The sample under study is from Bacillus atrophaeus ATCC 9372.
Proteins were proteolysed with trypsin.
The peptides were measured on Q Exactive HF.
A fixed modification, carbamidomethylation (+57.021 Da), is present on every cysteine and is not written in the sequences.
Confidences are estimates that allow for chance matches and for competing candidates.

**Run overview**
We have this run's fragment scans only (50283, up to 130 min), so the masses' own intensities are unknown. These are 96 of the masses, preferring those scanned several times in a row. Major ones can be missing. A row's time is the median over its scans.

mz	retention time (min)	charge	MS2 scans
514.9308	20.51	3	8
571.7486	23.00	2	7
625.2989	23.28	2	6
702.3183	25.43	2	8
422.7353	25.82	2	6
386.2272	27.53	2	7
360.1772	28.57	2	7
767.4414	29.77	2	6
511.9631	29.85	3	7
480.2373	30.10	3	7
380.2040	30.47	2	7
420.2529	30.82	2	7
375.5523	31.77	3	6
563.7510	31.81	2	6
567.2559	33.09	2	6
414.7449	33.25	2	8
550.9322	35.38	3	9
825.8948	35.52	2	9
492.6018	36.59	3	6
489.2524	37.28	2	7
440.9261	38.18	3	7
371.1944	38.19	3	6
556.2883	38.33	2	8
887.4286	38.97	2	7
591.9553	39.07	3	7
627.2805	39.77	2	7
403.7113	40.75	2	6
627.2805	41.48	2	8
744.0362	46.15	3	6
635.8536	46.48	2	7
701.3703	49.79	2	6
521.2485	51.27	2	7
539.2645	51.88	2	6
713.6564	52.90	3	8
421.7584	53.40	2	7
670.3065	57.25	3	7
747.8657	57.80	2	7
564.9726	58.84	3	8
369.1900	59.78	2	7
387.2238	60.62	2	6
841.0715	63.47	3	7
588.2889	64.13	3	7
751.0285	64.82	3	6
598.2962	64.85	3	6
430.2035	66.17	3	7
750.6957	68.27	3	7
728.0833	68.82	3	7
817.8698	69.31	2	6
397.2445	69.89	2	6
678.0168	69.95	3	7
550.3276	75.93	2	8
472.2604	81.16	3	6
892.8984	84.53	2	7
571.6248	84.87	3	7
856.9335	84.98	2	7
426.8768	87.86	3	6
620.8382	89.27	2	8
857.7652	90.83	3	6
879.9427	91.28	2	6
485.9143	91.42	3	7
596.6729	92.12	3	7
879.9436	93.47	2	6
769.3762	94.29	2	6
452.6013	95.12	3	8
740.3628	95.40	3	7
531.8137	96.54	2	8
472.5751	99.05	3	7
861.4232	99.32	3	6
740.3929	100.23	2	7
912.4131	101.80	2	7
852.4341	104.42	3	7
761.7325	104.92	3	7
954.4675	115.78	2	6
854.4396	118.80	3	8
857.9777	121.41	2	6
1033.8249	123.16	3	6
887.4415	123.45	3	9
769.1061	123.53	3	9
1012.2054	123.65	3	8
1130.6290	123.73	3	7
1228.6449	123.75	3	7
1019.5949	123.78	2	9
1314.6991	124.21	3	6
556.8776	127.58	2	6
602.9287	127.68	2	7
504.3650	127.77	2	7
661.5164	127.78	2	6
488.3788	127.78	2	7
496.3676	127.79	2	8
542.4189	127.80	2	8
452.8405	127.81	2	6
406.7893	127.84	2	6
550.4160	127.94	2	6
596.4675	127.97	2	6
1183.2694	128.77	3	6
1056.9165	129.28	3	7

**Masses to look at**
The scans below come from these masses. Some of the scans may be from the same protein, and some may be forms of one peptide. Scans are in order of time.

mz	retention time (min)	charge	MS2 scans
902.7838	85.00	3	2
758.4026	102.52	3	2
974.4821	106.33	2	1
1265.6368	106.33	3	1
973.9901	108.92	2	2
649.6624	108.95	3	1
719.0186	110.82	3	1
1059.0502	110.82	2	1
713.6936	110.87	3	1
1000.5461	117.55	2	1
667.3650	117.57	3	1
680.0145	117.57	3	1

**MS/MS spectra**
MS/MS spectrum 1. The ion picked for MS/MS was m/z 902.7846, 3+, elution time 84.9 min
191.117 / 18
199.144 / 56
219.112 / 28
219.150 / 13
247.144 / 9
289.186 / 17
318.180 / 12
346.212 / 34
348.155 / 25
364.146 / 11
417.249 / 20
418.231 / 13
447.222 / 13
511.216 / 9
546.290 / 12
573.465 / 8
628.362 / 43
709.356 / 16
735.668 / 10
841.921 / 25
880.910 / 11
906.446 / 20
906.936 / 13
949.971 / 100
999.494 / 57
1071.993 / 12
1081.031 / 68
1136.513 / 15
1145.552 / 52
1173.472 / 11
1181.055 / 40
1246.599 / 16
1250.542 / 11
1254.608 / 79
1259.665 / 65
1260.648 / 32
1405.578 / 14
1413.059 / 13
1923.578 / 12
Labelled peaks: y3 (289.186); y4 (418.231); y6 (628.362); y11 (1259.665); y15(2+) (841.921); y16(2+) (906.446); y17(2+) (949.971); y18(2+) (999.494); y19(2+) (1081.031); y20(2+) (1145.552); y21(2+) (1181.055); y22(2+) (1254.608); b2 (199.144); b3 (346.212); b4 (417.249); b5 (546.290); b6 (709.356); FA-28 internal (191.117); FA internal (219.112); VF-28 internal (219.150); VF internal (247.144); VFA internal (318.180); FAE internal (348.155); VFAE internal (447.222); FAEY internal (511.216)
Sequences that fit:
- VVFAEYVSEATNHPNYEKPIEAAK	99%

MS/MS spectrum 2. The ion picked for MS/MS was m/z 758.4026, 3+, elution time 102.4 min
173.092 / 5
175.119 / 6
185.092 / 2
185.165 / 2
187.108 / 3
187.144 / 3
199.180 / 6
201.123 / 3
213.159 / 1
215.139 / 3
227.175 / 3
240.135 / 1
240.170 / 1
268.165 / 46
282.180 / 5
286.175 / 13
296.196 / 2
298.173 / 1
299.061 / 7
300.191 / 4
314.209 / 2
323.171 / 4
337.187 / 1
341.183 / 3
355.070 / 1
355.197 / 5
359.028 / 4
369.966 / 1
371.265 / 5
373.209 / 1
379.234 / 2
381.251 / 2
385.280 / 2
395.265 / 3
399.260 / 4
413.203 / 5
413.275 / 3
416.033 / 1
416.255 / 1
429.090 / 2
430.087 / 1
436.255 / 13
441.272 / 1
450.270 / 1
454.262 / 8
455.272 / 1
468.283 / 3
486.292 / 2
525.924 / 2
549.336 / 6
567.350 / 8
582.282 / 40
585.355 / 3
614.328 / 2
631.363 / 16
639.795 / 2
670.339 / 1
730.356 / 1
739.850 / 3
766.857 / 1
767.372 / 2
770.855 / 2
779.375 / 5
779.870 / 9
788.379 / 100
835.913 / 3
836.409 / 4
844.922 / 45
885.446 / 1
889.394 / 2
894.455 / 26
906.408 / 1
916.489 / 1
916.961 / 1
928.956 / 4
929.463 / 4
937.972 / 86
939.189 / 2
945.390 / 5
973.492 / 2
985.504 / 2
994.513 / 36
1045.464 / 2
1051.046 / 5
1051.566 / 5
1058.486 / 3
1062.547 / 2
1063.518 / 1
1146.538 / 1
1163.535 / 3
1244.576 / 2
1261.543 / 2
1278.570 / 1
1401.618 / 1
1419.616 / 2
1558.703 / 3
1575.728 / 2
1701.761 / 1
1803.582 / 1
Labelled peaks: y1 (175.119); y5 (631.363); y10(2+) (582.282); y11(2+) (639.795); y13(2+) (739.850); y14(2+) (788.379); y15(2+) (844.922); y16(2+) (894.455); y17(2+) (937.972); y18(2+) (994.513); y19(2+) (1051.046); b2 (173.092); b3 (286.175); b4 (399.260); b5 (486.292); b6 (585.355); y7-17 (889.394); y10-17 (1146.538); y14-18(2+) (779.375); y14-17(2+) (779.870); y15-18(2+) (835.913); y15-17(2+) (836.409); y16-18(2+) (885.446); y17-17(2+) (929.463); y18-18(2+) (985.504); b3-18 (268.165); b4-18 (381.251); b5-18 (468.283); b6-18 (567.350); a4 (371.265); PS internal (185.092); VI-28 internal (185.165); SV internal (187.108); TI-28 internal (187.144); II-28 internal (199.180); IS internal (201.123); VI internal (213.159); TI internal (215.139); II internal (227.175); ISV-18 internal (282.180); IIS-18 internal (296.196); IPS internal (298.173); ISV internal (300.191); IIS internal (314.209); PSID internal (413.203); IISV internal (413.275)
Sequences that fit:
- ATIISVIPSIDTGVCDAQTRR	99%

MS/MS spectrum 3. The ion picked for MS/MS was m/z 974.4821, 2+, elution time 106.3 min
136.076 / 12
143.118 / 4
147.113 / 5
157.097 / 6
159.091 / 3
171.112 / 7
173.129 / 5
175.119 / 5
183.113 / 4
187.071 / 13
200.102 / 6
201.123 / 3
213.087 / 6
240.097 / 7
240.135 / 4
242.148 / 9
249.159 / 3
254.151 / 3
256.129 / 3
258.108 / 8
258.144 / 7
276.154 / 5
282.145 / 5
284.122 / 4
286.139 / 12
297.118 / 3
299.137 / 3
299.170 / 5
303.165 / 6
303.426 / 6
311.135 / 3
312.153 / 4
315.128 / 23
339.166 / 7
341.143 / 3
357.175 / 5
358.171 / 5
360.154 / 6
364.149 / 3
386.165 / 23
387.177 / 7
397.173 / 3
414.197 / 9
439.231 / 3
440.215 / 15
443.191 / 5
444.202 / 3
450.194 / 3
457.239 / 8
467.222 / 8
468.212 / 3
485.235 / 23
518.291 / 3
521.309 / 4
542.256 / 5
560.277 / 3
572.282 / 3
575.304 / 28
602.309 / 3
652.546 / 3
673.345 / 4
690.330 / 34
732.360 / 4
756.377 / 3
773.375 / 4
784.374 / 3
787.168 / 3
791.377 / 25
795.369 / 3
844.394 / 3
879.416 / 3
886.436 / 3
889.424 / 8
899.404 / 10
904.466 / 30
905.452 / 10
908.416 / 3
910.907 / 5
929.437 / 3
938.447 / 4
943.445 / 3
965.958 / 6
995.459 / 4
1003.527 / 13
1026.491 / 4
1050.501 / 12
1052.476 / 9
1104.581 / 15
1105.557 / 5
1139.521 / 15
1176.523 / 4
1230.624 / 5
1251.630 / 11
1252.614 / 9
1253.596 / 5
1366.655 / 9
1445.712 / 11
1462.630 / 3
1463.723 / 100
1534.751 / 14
Labelled peaks: y1 (147.113); y2 (276.154); y4 (518.291); y5 (575.304); y6 (690.330); y7 (791.377); y8 (904.466); y9 (1003.527); y10 (1104.581); y11 (1251.630); y12 (1366.655); y13 (1463.723); y13(2+) (732.360); y14 (1534.751); b2 (157.097); b3 (286.139); b4 (414.197); b5 (485.235); b8 (844.394); y7-18 (773.375); y8-18 (886.436); y13-18 (1445.712); b4-17 (397.173); b5-18 (467.222); b5-17 (468.212); b10-18 (1026.491); a3 (258.144); a5 (457.239); precursor-17(2+) (965.958); GL-28 internal (143.118); GL internal (171.112); TV-28 internal (173.129); TV-18 internal (183.113); GE internal (187.071); QA internal (200.102); TV internal (201.123); PD internal (213.087); EQ-18 internal (240.097); EQ internal (258.108); APD internal (284.122); GEQ-18 internal (297.118); GEQ internal (315.128); PDF internal (360.154); DFT internal (364.149); GEQA internal (386.165)
Sequences that fit:
- VGEQAPDFTVLTN[+0.9840]GLEEK	99%

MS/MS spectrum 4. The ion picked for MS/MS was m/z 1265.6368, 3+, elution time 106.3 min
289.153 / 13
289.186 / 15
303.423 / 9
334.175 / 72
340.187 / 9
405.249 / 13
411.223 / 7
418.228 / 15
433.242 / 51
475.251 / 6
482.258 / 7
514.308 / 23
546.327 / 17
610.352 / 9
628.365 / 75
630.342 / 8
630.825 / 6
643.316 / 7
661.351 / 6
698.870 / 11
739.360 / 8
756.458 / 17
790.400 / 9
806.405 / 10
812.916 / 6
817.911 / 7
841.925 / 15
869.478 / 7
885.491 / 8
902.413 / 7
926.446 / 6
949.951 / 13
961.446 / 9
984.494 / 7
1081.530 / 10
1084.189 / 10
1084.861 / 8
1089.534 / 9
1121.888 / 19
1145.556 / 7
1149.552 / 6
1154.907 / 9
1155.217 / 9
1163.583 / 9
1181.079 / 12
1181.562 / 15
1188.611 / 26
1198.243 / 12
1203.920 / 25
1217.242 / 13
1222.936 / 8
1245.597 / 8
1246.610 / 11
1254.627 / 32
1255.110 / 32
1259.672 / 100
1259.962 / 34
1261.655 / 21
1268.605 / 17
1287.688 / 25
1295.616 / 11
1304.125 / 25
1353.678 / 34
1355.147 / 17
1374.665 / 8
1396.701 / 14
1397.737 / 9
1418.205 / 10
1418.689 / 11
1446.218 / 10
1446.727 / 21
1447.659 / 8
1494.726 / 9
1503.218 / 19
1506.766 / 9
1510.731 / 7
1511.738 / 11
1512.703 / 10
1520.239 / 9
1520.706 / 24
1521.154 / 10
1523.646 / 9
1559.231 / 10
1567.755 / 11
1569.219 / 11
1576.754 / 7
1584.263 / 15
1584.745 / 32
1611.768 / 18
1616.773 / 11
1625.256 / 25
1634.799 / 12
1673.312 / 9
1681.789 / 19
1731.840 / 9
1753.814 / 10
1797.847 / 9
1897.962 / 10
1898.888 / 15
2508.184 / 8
Compared with scan 1, the neutral mass is about 1088.56 Da heavier. Shared peaks include scan 1's y4, y6, y11, y15(2+), y17(2+), y20(2+), y21(2+) and y22(2+). Shifted by that mass: scan 1's b2 to 1287.688 (b12 here).
Labelled peaks: y3 (289.186); y4 (418.228); y6 (628.365); y7 (756.458); y8 (885.491); y11 (1259.672); y11(2+) (630.342); y12 (1396.701); y12(2+) (698.870); y14(2+) (806.405); y15(2+) (841.925); y17 (1898.888); y17(2+) (949.951); y20(2+) (1145.556); y21(2+) (1181.079); y22 (2508.184); y22(2+) (1254.627); y23(2+) (1304.125); y24(2+) (1353.678); y26(2+) (1446.218); y28(2+) (1567.755); y29(2+) (1625.256); b3 (334.175); b4 (433.242); b5 (546.327); b6 (661.351); b7 (790.400); b9 (961.446); b11 (1188.611); b12 (1287.688); b15(2+) (817.911); b23(2+) (1268.605); b27(2+) (1520.239); b28(2+) (1584.263); y6-18 (610.352); y22-18(2+) (1245.597); y23-17(2+) (1295.616); y27-17(2+) (1494.726); y28-17(2+) (1559.231); y29-17(2+) (1616.773); y30-17(2+) (1673.312); b27-17(2+) (1511.738); a4 (405.249); precursor-17(3+) (1259.962); PIE internal (340.187); PIEA internal (411.223); FVLD internal (475.251); PIEAA internal (482.258); y26(2+) M+1 (1446.727)
Sequences that fit:
- SVFVLDENGKVVFAEYVSEATNHPNYEKPIEAAK	99%

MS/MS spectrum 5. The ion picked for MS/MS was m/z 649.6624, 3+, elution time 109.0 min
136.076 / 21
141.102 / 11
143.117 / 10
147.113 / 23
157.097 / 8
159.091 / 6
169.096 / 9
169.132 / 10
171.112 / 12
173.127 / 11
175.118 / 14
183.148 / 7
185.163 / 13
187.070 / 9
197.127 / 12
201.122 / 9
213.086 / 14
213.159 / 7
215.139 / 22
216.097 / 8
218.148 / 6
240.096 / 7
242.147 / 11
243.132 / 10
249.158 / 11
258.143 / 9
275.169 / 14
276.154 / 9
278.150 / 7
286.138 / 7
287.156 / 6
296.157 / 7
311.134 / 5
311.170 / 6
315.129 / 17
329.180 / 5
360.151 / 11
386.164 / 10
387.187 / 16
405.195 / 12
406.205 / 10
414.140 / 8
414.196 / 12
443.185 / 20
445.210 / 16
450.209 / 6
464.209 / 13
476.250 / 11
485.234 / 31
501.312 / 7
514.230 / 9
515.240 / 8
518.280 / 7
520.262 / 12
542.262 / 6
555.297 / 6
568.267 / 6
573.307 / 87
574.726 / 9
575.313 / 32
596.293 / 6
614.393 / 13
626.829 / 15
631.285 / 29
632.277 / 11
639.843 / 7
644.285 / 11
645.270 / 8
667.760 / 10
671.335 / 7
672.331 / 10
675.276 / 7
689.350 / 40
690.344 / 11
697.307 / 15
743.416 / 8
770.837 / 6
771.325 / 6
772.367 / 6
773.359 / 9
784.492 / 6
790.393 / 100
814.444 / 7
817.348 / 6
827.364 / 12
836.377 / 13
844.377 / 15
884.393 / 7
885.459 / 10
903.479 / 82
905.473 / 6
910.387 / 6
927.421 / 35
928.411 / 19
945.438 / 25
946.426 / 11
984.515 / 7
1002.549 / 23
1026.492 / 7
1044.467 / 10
Against scan 3, this peptide measures about 0.98 Da lighter. The peaks in common include that scan's b3, b4, b5, b8, y1, y2, y4 and y5. Shifted by that mass: scan 3's y6 to 689.350, y7 to 790.393, y8 to 903.479, y9 to 1002.549.
Labelled peaks: y1 (147.113); y2 (276.154); y3 (405.195); y4 (518.280); y5 (575.313); y6 (689.350); y7 (790.393); y8 (903.479); y9 (1002.549); b2 (157.097); b3 (286.138); b4 (414.196); b5 (485.234); b7 (697.307); b8 (844.377); b9 (945.438); y3-18 (387.187); y6-18 (671.335); y6-17 (672.331); y7-17 (773.359); y8-18 (885.459); b8-17 (827.364); b9-18 (927.421); b9-17 (928.411); b10-18 (1026.492); a3 (258.143); AP-28 internal (141.102); GL-28 internal (143.117); AP internal (169.096); GL internal (171.112); TV-28 internal (173.127); VL-28 internal (185.163); GE internal (187.070); LT-18 internal (197.127); TV internal (201.122); PD internal (213.086); VL internal (213.159); LT internal (215.139); TN internal (216.097); LE internal (243.132); LTN-18 internal (311.170); GEQ internal (315.129); LTN internal (329.180); GEQA internal (386.164)
Sequences that fit:
- VGEQAPDFTVLTNGLEEK	99%

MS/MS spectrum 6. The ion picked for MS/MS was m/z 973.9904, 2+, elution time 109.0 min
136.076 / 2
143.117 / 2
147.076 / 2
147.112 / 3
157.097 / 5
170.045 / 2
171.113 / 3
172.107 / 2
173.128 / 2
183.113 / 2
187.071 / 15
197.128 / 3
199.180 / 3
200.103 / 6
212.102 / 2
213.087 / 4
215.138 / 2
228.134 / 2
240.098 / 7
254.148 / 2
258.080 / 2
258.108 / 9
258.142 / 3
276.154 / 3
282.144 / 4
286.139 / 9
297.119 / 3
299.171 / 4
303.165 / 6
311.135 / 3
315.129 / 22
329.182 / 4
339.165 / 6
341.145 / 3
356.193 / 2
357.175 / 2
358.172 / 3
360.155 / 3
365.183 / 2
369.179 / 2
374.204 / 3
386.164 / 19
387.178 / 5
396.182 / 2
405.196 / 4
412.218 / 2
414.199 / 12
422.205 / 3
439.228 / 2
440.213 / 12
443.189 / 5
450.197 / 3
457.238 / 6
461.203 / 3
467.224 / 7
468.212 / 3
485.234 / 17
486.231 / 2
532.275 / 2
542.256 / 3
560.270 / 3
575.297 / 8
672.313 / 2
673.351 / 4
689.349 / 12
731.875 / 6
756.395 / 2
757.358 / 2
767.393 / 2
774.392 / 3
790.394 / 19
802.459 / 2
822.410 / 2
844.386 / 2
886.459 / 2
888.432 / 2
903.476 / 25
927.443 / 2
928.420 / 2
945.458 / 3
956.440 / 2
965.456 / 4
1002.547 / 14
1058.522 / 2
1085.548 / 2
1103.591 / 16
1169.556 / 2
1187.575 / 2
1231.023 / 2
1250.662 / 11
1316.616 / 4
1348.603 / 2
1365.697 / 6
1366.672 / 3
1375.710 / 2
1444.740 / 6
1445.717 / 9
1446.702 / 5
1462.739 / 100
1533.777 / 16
Same neutral mass as scan 5, in a different charge state and at about the same time. The peaks in common include that scan's b8, y1, y2, y3, y6, y7, y8 and y9.
Labelled peaks: y1 (147.112); y2 (276.154); y3 (405.196); y5 (575.297); y6 (689.349); y7 (790.394); y8 (903.476); y9 (1002.547); y10 (1103.591); y11 (1250.662); y12 (1365.697); y13 (1462.739); y13(2+) (731.875); y14 (1533.777); y14(2+) (767.393); b2 (157.097); b3 (286.139); b4 (414.199); b5 (485.234); b8 (844.386); y6-17 (672.313); y8-17 (886.459); y13-18 (1444.740); y13-17 (1445.717); y15-18(2+) (822.410); b4-18 (396.182); b5-18 (467.224); b5-17 (468.212); a3 (258.142); a5 (457.238); GL-28 internal (143.117); GL internal (171.113); QA-28 internal (172.107); GE internal (187.071); LT-18 internal (197.128); QA internal (200.103); PD internal (213.087); LT internal (215.138); EQ-18 internal (240.098); EQ internal (258.108); GEQ-18 internal (297.119); GEQ internal (315.129); LTN internal (329.182); PDF internal (360.155); GEQA internal (386.164); PDFT internal (461.203); PDFTV internal (560.270); PDFTVL internal (673.351)
Sequences that fit:
- VGEQAPDFTVLTNGLEEK	99%

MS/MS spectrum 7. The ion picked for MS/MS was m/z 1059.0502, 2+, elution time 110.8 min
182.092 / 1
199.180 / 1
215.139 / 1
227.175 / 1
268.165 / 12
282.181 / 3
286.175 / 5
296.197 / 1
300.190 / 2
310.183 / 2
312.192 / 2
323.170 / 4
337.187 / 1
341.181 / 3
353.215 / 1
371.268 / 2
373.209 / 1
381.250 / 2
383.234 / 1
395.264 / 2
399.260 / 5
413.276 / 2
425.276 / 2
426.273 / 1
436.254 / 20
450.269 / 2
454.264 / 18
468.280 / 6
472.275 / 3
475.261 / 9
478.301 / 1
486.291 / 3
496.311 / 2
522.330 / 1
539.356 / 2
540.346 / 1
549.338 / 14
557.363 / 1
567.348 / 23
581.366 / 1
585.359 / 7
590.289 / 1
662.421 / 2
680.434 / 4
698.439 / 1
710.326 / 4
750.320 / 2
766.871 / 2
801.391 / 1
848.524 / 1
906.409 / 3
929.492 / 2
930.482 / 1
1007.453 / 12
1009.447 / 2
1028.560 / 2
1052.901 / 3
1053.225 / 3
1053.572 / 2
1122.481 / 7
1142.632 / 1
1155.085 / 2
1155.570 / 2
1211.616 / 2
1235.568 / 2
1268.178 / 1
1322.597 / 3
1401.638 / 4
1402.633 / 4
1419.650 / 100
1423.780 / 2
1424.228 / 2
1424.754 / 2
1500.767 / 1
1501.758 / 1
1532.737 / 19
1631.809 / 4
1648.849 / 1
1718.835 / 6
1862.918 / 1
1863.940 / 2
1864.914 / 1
Relative to scan 2, the neutral mass is about 156.10 Da lighter. Recurring here: that scan's b3, b4, b5 and b6. Moved by the same mass, divided by the ion's charge: scan 2's y5 to 475.261 (y4 here), y14(2+) to 710.326 (y13(2+) here), y15(2+) to 766.871 (y14(2+) here).
Labelled peaks: y4 (475.261); y5 (590.289); y6 (750.320); y8 (906.409); y9 (1007.453); y10 (1122.481); y11 (1235.568); y12 (1322.597); y13 (1419.650); y13(2+) (710.326); y14 (1532.737); y14(2+) (766.871); y15 (1631.809); y16 (1718.835); b3 (286.175); b4 (399.260); b5 (486.291); b6 (585.359); b7 (698.439); y13-18 (1401.638); y13-17 (1402.633); b3-18 (268.165); b4-18 (381.250); b5-18 (468.280); b6-18 (567.348); b7-18 (680.434); a6 (557.363); II-28 internal (199.180); TI internal (215.139); II internal (227.175); ISV-18 internal (282.181); ISV internal (300.190); IISV internal (413.276)
Sequences that fit:
- ATIISVIPSIDTGVCDAQTR	99%

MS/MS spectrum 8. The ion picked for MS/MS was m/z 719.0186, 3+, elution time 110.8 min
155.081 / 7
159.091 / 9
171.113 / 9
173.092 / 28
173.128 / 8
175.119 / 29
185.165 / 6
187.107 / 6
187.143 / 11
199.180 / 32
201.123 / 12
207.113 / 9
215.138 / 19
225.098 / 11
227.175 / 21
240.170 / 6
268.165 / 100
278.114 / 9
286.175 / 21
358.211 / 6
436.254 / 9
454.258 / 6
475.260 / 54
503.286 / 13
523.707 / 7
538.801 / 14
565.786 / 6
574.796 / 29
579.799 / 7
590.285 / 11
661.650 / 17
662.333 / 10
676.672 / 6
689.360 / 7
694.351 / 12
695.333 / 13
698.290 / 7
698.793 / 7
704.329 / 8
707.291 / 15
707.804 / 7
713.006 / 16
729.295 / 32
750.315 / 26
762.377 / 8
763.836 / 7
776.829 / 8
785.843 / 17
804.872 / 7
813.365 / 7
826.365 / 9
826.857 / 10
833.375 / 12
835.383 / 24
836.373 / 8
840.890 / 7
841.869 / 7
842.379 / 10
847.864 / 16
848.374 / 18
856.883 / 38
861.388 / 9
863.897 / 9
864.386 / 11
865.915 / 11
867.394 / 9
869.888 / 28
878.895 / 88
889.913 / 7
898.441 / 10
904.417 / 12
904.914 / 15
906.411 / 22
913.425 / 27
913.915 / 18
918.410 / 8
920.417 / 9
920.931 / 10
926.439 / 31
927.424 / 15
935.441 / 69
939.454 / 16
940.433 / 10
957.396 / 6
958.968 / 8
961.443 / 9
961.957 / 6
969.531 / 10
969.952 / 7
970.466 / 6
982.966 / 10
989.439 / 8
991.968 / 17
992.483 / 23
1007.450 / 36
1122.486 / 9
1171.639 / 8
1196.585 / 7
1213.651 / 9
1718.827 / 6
Relative to scan 7, the neutral mass is about 37.95 Da heavier. Shared peaks include that scan's b3, y4, y5, y6, y8 and y9. Moved by the same mass, divided by the ion's charge: scan 7's y13(2+) to 729.295, y14(2+) to 785.843.
Labelled peaks: y1 (175.119); y4 (475.260); y5 (590.285); y6 (750.315); y8 (906.411); y9 (1007.450); y13(2+) (729.295); y14(2+) (785.843); y15(2+) (835.383); y16(2+) (878.895); y17(2+) (935.441); y18(2+) (991.968); y18(3+) (661.650); y19(3+) (695.333); b2 (173.092); b3 (286.175); y9-18 (989.439); y14-18(2+) (776.829); y15-18(2+) (826.365); y15-17(2+) (826.857); y16-18(2+) (869.888); y17-18(2+) (926.439); y18-18(2+) (982.966); b2-18 (155.081); b3-18 (268.165); precursor-18(3+) (713.006); IS-28 internal (173.128); SV internal (187.107); TI-28 internal (187.143); II-28 internal (199.180); IS internal (201.123); TI internal (215.138); II internal (227.175)
Sequences that fit:
- ATIISVIPSIDTGVCDAQTR + a calcium ion in place of two protons (+37.947 Da) (site open)	90%

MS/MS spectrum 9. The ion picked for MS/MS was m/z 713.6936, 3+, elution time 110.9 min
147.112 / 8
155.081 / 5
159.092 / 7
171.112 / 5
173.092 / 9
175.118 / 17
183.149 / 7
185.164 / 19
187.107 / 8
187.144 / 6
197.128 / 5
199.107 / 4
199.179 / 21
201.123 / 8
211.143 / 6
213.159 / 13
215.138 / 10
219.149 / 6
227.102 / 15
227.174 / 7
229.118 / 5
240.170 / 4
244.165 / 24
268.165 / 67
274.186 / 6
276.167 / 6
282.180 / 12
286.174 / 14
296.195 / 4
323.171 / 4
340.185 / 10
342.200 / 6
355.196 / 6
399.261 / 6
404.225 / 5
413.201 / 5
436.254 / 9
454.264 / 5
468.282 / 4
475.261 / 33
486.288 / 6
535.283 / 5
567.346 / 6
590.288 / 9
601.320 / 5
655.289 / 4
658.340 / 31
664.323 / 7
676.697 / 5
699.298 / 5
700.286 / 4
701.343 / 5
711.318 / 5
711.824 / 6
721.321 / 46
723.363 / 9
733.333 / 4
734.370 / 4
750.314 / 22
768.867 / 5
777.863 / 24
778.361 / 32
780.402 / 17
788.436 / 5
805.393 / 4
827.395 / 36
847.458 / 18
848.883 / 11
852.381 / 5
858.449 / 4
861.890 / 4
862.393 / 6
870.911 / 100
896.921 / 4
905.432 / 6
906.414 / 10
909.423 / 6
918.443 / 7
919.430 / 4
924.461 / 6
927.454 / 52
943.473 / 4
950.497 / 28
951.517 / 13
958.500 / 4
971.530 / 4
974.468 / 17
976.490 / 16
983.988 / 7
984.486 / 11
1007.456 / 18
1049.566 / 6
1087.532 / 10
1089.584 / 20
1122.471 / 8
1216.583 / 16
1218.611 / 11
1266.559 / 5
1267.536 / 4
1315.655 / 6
Against scan 7, this peptide measures about 21.97 Da heavier. The peaks in common include that scan's b3, b4, b5, y4, y5, y6, y8 and y9. Moved by the same mass, divided by the ion's charge: that scan's y13(2+) to 721.321, y14(2+) to 777.863.
Labelled peaks: y1 (175.118); y2 (276.167); y3 (404.225); y4 (475.261); y5 (590.288); y6 (750.314); y8 (906.414); y9 (1007.456); y13(2+) (721.321); y14(2+) (777.863); y15(2+) (827.395); y16(2+) (870.911); y17(2+) (927.454); y18(2+) (983.988); b2 (173.092); b3 (286.174); b4 (399.261); b5 (486.288); y16-17(2+) (862.393); y17-18(2+) (918.443); b2-18 (155.081); b3-18 (268.165); b5-18 (468.282); b6-18 (567.346); IP-28 internal (183.149); VI-28 internal (185.164); SV internal (187.107); TI-28 internal (187.144); TI-18 internal (197.128); II-28 internal (199.179); IS internal (201.123); IP internal (211.143); VI internal (213.159); TI internal (215.138); II internal (227.174); y14(2+) M+1 (778.361); y18(2+) M+1 (984.486)
Sequences that fit:
- ATIISVIPSIDTGVCDAQTR with a sodium ion in place of a proton (+21.982 Da) (unlocalised)	90%

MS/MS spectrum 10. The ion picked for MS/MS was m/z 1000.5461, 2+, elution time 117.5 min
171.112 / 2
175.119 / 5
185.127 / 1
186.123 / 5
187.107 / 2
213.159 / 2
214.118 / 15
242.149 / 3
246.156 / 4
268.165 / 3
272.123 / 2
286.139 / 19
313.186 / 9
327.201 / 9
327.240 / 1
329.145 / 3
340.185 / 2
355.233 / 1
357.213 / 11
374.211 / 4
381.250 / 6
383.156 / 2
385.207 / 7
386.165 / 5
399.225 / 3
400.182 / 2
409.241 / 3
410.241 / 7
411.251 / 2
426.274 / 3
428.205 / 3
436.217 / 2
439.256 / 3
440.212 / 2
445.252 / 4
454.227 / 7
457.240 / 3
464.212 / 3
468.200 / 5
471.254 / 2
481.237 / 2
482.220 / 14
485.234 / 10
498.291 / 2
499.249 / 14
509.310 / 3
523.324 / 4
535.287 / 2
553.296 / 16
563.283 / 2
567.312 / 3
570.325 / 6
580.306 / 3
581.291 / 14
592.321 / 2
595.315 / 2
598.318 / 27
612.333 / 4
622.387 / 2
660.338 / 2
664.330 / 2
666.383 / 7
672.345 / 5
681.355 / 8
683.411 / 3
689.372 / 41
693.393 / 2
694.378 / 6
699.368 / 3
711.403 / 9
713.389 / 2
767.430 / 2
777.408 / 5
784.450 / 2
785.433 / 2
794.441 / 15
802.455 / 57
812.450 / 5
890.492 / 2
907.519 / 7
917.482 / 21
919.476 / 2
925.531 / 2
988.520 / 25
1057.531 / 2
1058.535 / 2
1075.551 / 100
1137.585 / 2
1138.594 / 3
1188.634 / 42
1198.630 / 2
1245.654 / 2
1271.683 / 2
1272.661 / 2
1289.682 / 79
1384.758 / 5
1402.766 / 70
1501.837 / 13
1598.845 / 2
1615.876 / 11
Labelled peaks: y1 (175.119); y2 (246.156); y3 (374.211); y4 (445.252); y5 (592.321); y6 (689.372); y7 (802.455); y8 (917.482); y9 (988.520); y10 (1075.551); y11 (1188.634); y12 (1289.682); y13 (1402.766); y14 (1501.837); y15 (1615.876); b2 (171.112); b3 (286.139); b4 (385.207); b5 (499.249); b6 (598.318); b7 (711.403); b8 (812.450); b9 (925.531); b12 (1198.630); y6-17 (672.345); y7-17 (785.433); y10-18 (1057.531); y12-18 (1271.683); y12-17 (1272.661); y13-18 (1384.758); y15-17 (1598.845); b5-18 (481.237); b5-17 (482.220); b6-18 (580.306); b6-17 (581.291); b7-18 (693.393); b7-17 (694.378); b8-18 (794.441); b9-18 (907.519); a4 (357.213); a5 (471.254); a6 (570.325); a7 (683.411); a8 (784.450); VN-28 internal (186.123); VL internal (213.159); VN internal (214.118); GDV internal (272.123); VNV internal (313.186); NVL internal (327.201); DVN internal (329.145); GDVN internal (386.165); y10-18 M+1 (1058.535)
Sequences that fit:
- LGDVNVLTISADLPFAQAR	99%

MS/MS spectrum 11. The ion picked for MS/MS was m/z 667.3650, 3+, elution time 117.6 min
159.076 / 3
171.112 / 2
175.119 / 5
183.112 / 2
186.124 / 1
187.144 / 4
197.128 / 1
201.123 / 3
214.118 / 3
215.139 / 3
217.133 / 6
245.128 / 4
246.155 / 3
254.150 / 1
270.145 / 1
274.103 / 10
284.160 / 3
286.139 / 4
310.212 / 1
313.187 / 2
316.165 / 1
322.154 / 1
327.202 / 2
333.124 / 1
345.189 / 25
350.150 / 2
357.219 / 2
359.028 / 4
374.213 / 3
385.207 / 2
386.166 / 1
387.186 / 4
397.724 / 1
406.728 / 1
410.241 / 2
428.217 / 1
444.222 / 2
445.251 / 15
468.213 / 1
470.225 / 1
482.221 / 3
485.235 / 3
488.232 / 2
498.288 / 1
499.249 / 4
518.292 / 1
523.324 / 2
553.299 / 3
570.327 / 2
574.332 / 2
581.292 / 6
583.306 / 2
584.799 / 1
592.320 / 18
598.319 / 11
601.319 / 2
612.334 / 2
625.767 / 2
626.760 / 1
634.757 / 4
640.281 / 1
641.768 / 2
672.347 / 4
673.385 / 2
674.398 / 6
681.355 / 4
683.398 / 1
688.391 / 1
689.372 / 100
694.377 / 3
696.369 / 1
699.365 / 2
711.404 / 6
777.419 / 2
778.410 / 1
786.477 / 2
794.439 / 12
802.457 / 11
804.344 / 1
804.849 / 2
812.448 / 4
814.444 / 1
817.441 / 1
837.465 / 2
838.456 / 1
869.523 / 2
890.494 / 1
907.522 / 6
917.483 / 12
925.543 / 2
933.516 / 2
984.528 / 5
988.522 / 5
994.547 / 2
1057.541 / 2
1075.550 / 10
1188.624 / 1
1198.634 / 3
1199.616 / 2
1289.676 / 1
Same neutral mass as scan 10, in a different charge state and at about the same time. Recurring here: scan 10's y5, y6, y7, y8, y9, y10, y11 and y12.
Labelled peaks: y1 (175.119); y2 (246.155); y3 (374.213); y4 (445.251); y5 (592.320); y6 (689.372); y6(2+) (345.189); y7 (802.457); y8 (917.483); y9 (988.522); y10 (1075.550); y11 (1188.624); y12 (1289.676); b2 (171.112); b3 (286.139); b4 (385.207); b5 (499.249); b6 (598.319); b7 (711.404); b8 (812.448); b12 (1198.634); y6-17 (672.347); y10-18 (1057.541); b5-17 (482.221); b6-17 (581.292); b7-17 (694.377); b8-18 (794.439); b9-18 (907.522); b10-18 (994.547); a6 (570.327); SA internal (159.076); IS-18 internal (183.112); VN-28 internal (186.124); LT-28 internal (187.144); LT-18 internal (197.128); IS internal (201.123); VN internal (214.118); LT internal (215.139); PF-28 internal (217.133); PF internal (245.128); SAD internal (274.103); VNV internal (313.187); PFA internal (316.165); NVL internal (327.202); GDVN internal (386.166); ISAD internal (387.186); PFAQ internal (444.222)
Sequences that fit:
- LGDVNVLTISADLPFAQAR	99%

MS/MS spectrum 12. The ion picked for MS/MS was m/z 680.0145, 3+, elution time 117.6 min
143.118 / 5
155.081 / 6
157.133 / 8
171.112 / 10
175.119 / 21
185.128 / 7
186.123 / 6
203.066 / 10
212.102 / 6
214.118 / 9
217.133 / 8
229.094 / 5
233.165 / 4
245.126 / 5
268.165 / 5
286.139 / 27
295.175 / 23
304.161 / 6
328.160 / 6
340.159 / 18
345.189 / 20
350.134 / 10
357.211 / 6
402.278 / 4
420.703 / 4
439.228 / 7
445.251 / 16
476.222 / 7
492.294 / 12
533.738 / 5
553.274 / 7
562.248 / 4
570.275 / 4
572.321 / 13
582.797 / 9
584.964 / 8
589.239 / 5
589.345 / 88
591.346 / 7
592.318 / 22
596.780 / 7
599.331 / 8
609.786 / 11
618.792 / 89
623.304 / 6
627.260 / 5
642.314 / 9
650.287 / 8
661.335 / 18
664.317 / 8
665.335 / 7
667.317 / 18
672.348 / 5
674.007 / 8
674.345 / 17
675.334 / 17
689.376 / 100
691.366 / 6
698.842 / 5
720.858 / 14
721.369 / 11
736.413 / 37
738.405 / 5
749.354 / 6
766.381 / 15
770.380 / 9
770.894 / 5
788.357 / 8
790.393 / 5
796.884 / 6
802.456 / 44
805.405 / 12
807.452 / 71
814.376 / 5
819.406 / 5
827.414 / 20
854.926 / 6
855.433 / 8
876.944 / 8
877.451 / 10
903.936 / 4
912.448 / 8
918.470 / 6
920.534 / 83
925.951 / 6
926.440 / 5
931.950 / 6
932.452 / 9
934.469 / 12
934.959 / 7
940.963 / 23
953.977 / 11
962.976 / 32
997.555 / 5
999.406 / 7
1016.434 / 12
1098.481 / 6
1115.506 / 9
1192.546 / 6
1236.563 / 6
Against scan 10, the neutral mass is about 37.94 Da heavier. Shared peaks include that scan's b2, b3, y1, y4, y5, y6 and y7. Moved by the same mass: that scan's b12 to 1236.563.
Labelled peaks: y1 (175.119); y4 (445.251); y5 (592.318); y6 (689.376); y6(2+) (345.189); y7 (802.456); y12(2+) (664.317); y13(2+) (720.858); y15(2+) (827.414); y16(2+) (876.944); y17(2+) (934.469); y18(2+) (962.976); y18(3+) (642.314); b2 (171.112); b3 (286.139); b12 (1236.563); y6-17 (672.348); y17-17(2+) (925.951); y18-18(2+) (953.977); a2 (143.118); precursor-18(3+) (674.007); precursor-17(3+) (674.345); y16(2+) M+1 (877.451)
Sequences that fit:
- LGDVNVLTISADLPFAQAR with a calcium ion in place of two protons (+37.947 Da); the site is not settled	90%

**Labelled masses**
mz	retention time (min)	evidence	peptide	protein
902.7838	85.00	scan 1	VVFAEYVSEATNHPNYEKPIEAAK	tpx
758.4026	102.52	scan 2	ATIISVIPSIDTGVCDAQTRR	tpx
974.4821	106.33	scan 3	VGEQAPDFTVLTN[+0.9840]GLEEK	tpx
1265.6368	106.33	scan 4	SVFVLDENGKVVFAEYVSEATNHPNYEKPIEAAK	tpx
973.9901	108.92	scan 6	VGEQAPDFTVLTNGLEEK	tpx
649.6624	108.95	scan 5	VGEQAPDFTVLTNGLEEK	tpx
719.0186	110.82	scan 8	ATIISVIPSIDTGVCDAQTR + a calcium ion in place of two protons (+37.947 Da) (site open)	tpx
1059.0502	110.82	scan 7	ATIISVIPSIDTGVCDAQTR	tpx
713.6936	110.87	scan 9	ATIISVIPSIDTGVCDAQTR + a sodium ion in place of a proton (+21.982 Da) (site open)	tpx
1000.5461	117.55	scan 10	LGDVNVLTISADLPFAQAR	tpx
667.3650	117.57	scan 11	LGDVNVLTISADLPFAQAR	tpx
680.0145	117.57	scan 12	LGDVNVLTISADLPFAQAR with a calcium ion in place of two protons (+37.947 Da) (unlocalised)	tpx

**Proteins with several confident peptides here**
- Scans 1, 2, 3, 4, 5, 6, 7, 8, 9, 10, 11 and 12: 6 peptides of Thiol peroxidase (tpx, A0ABM5M002). These scans cover residues 20-37, 46-66, 74-92 and 130-163 of its 167 residues.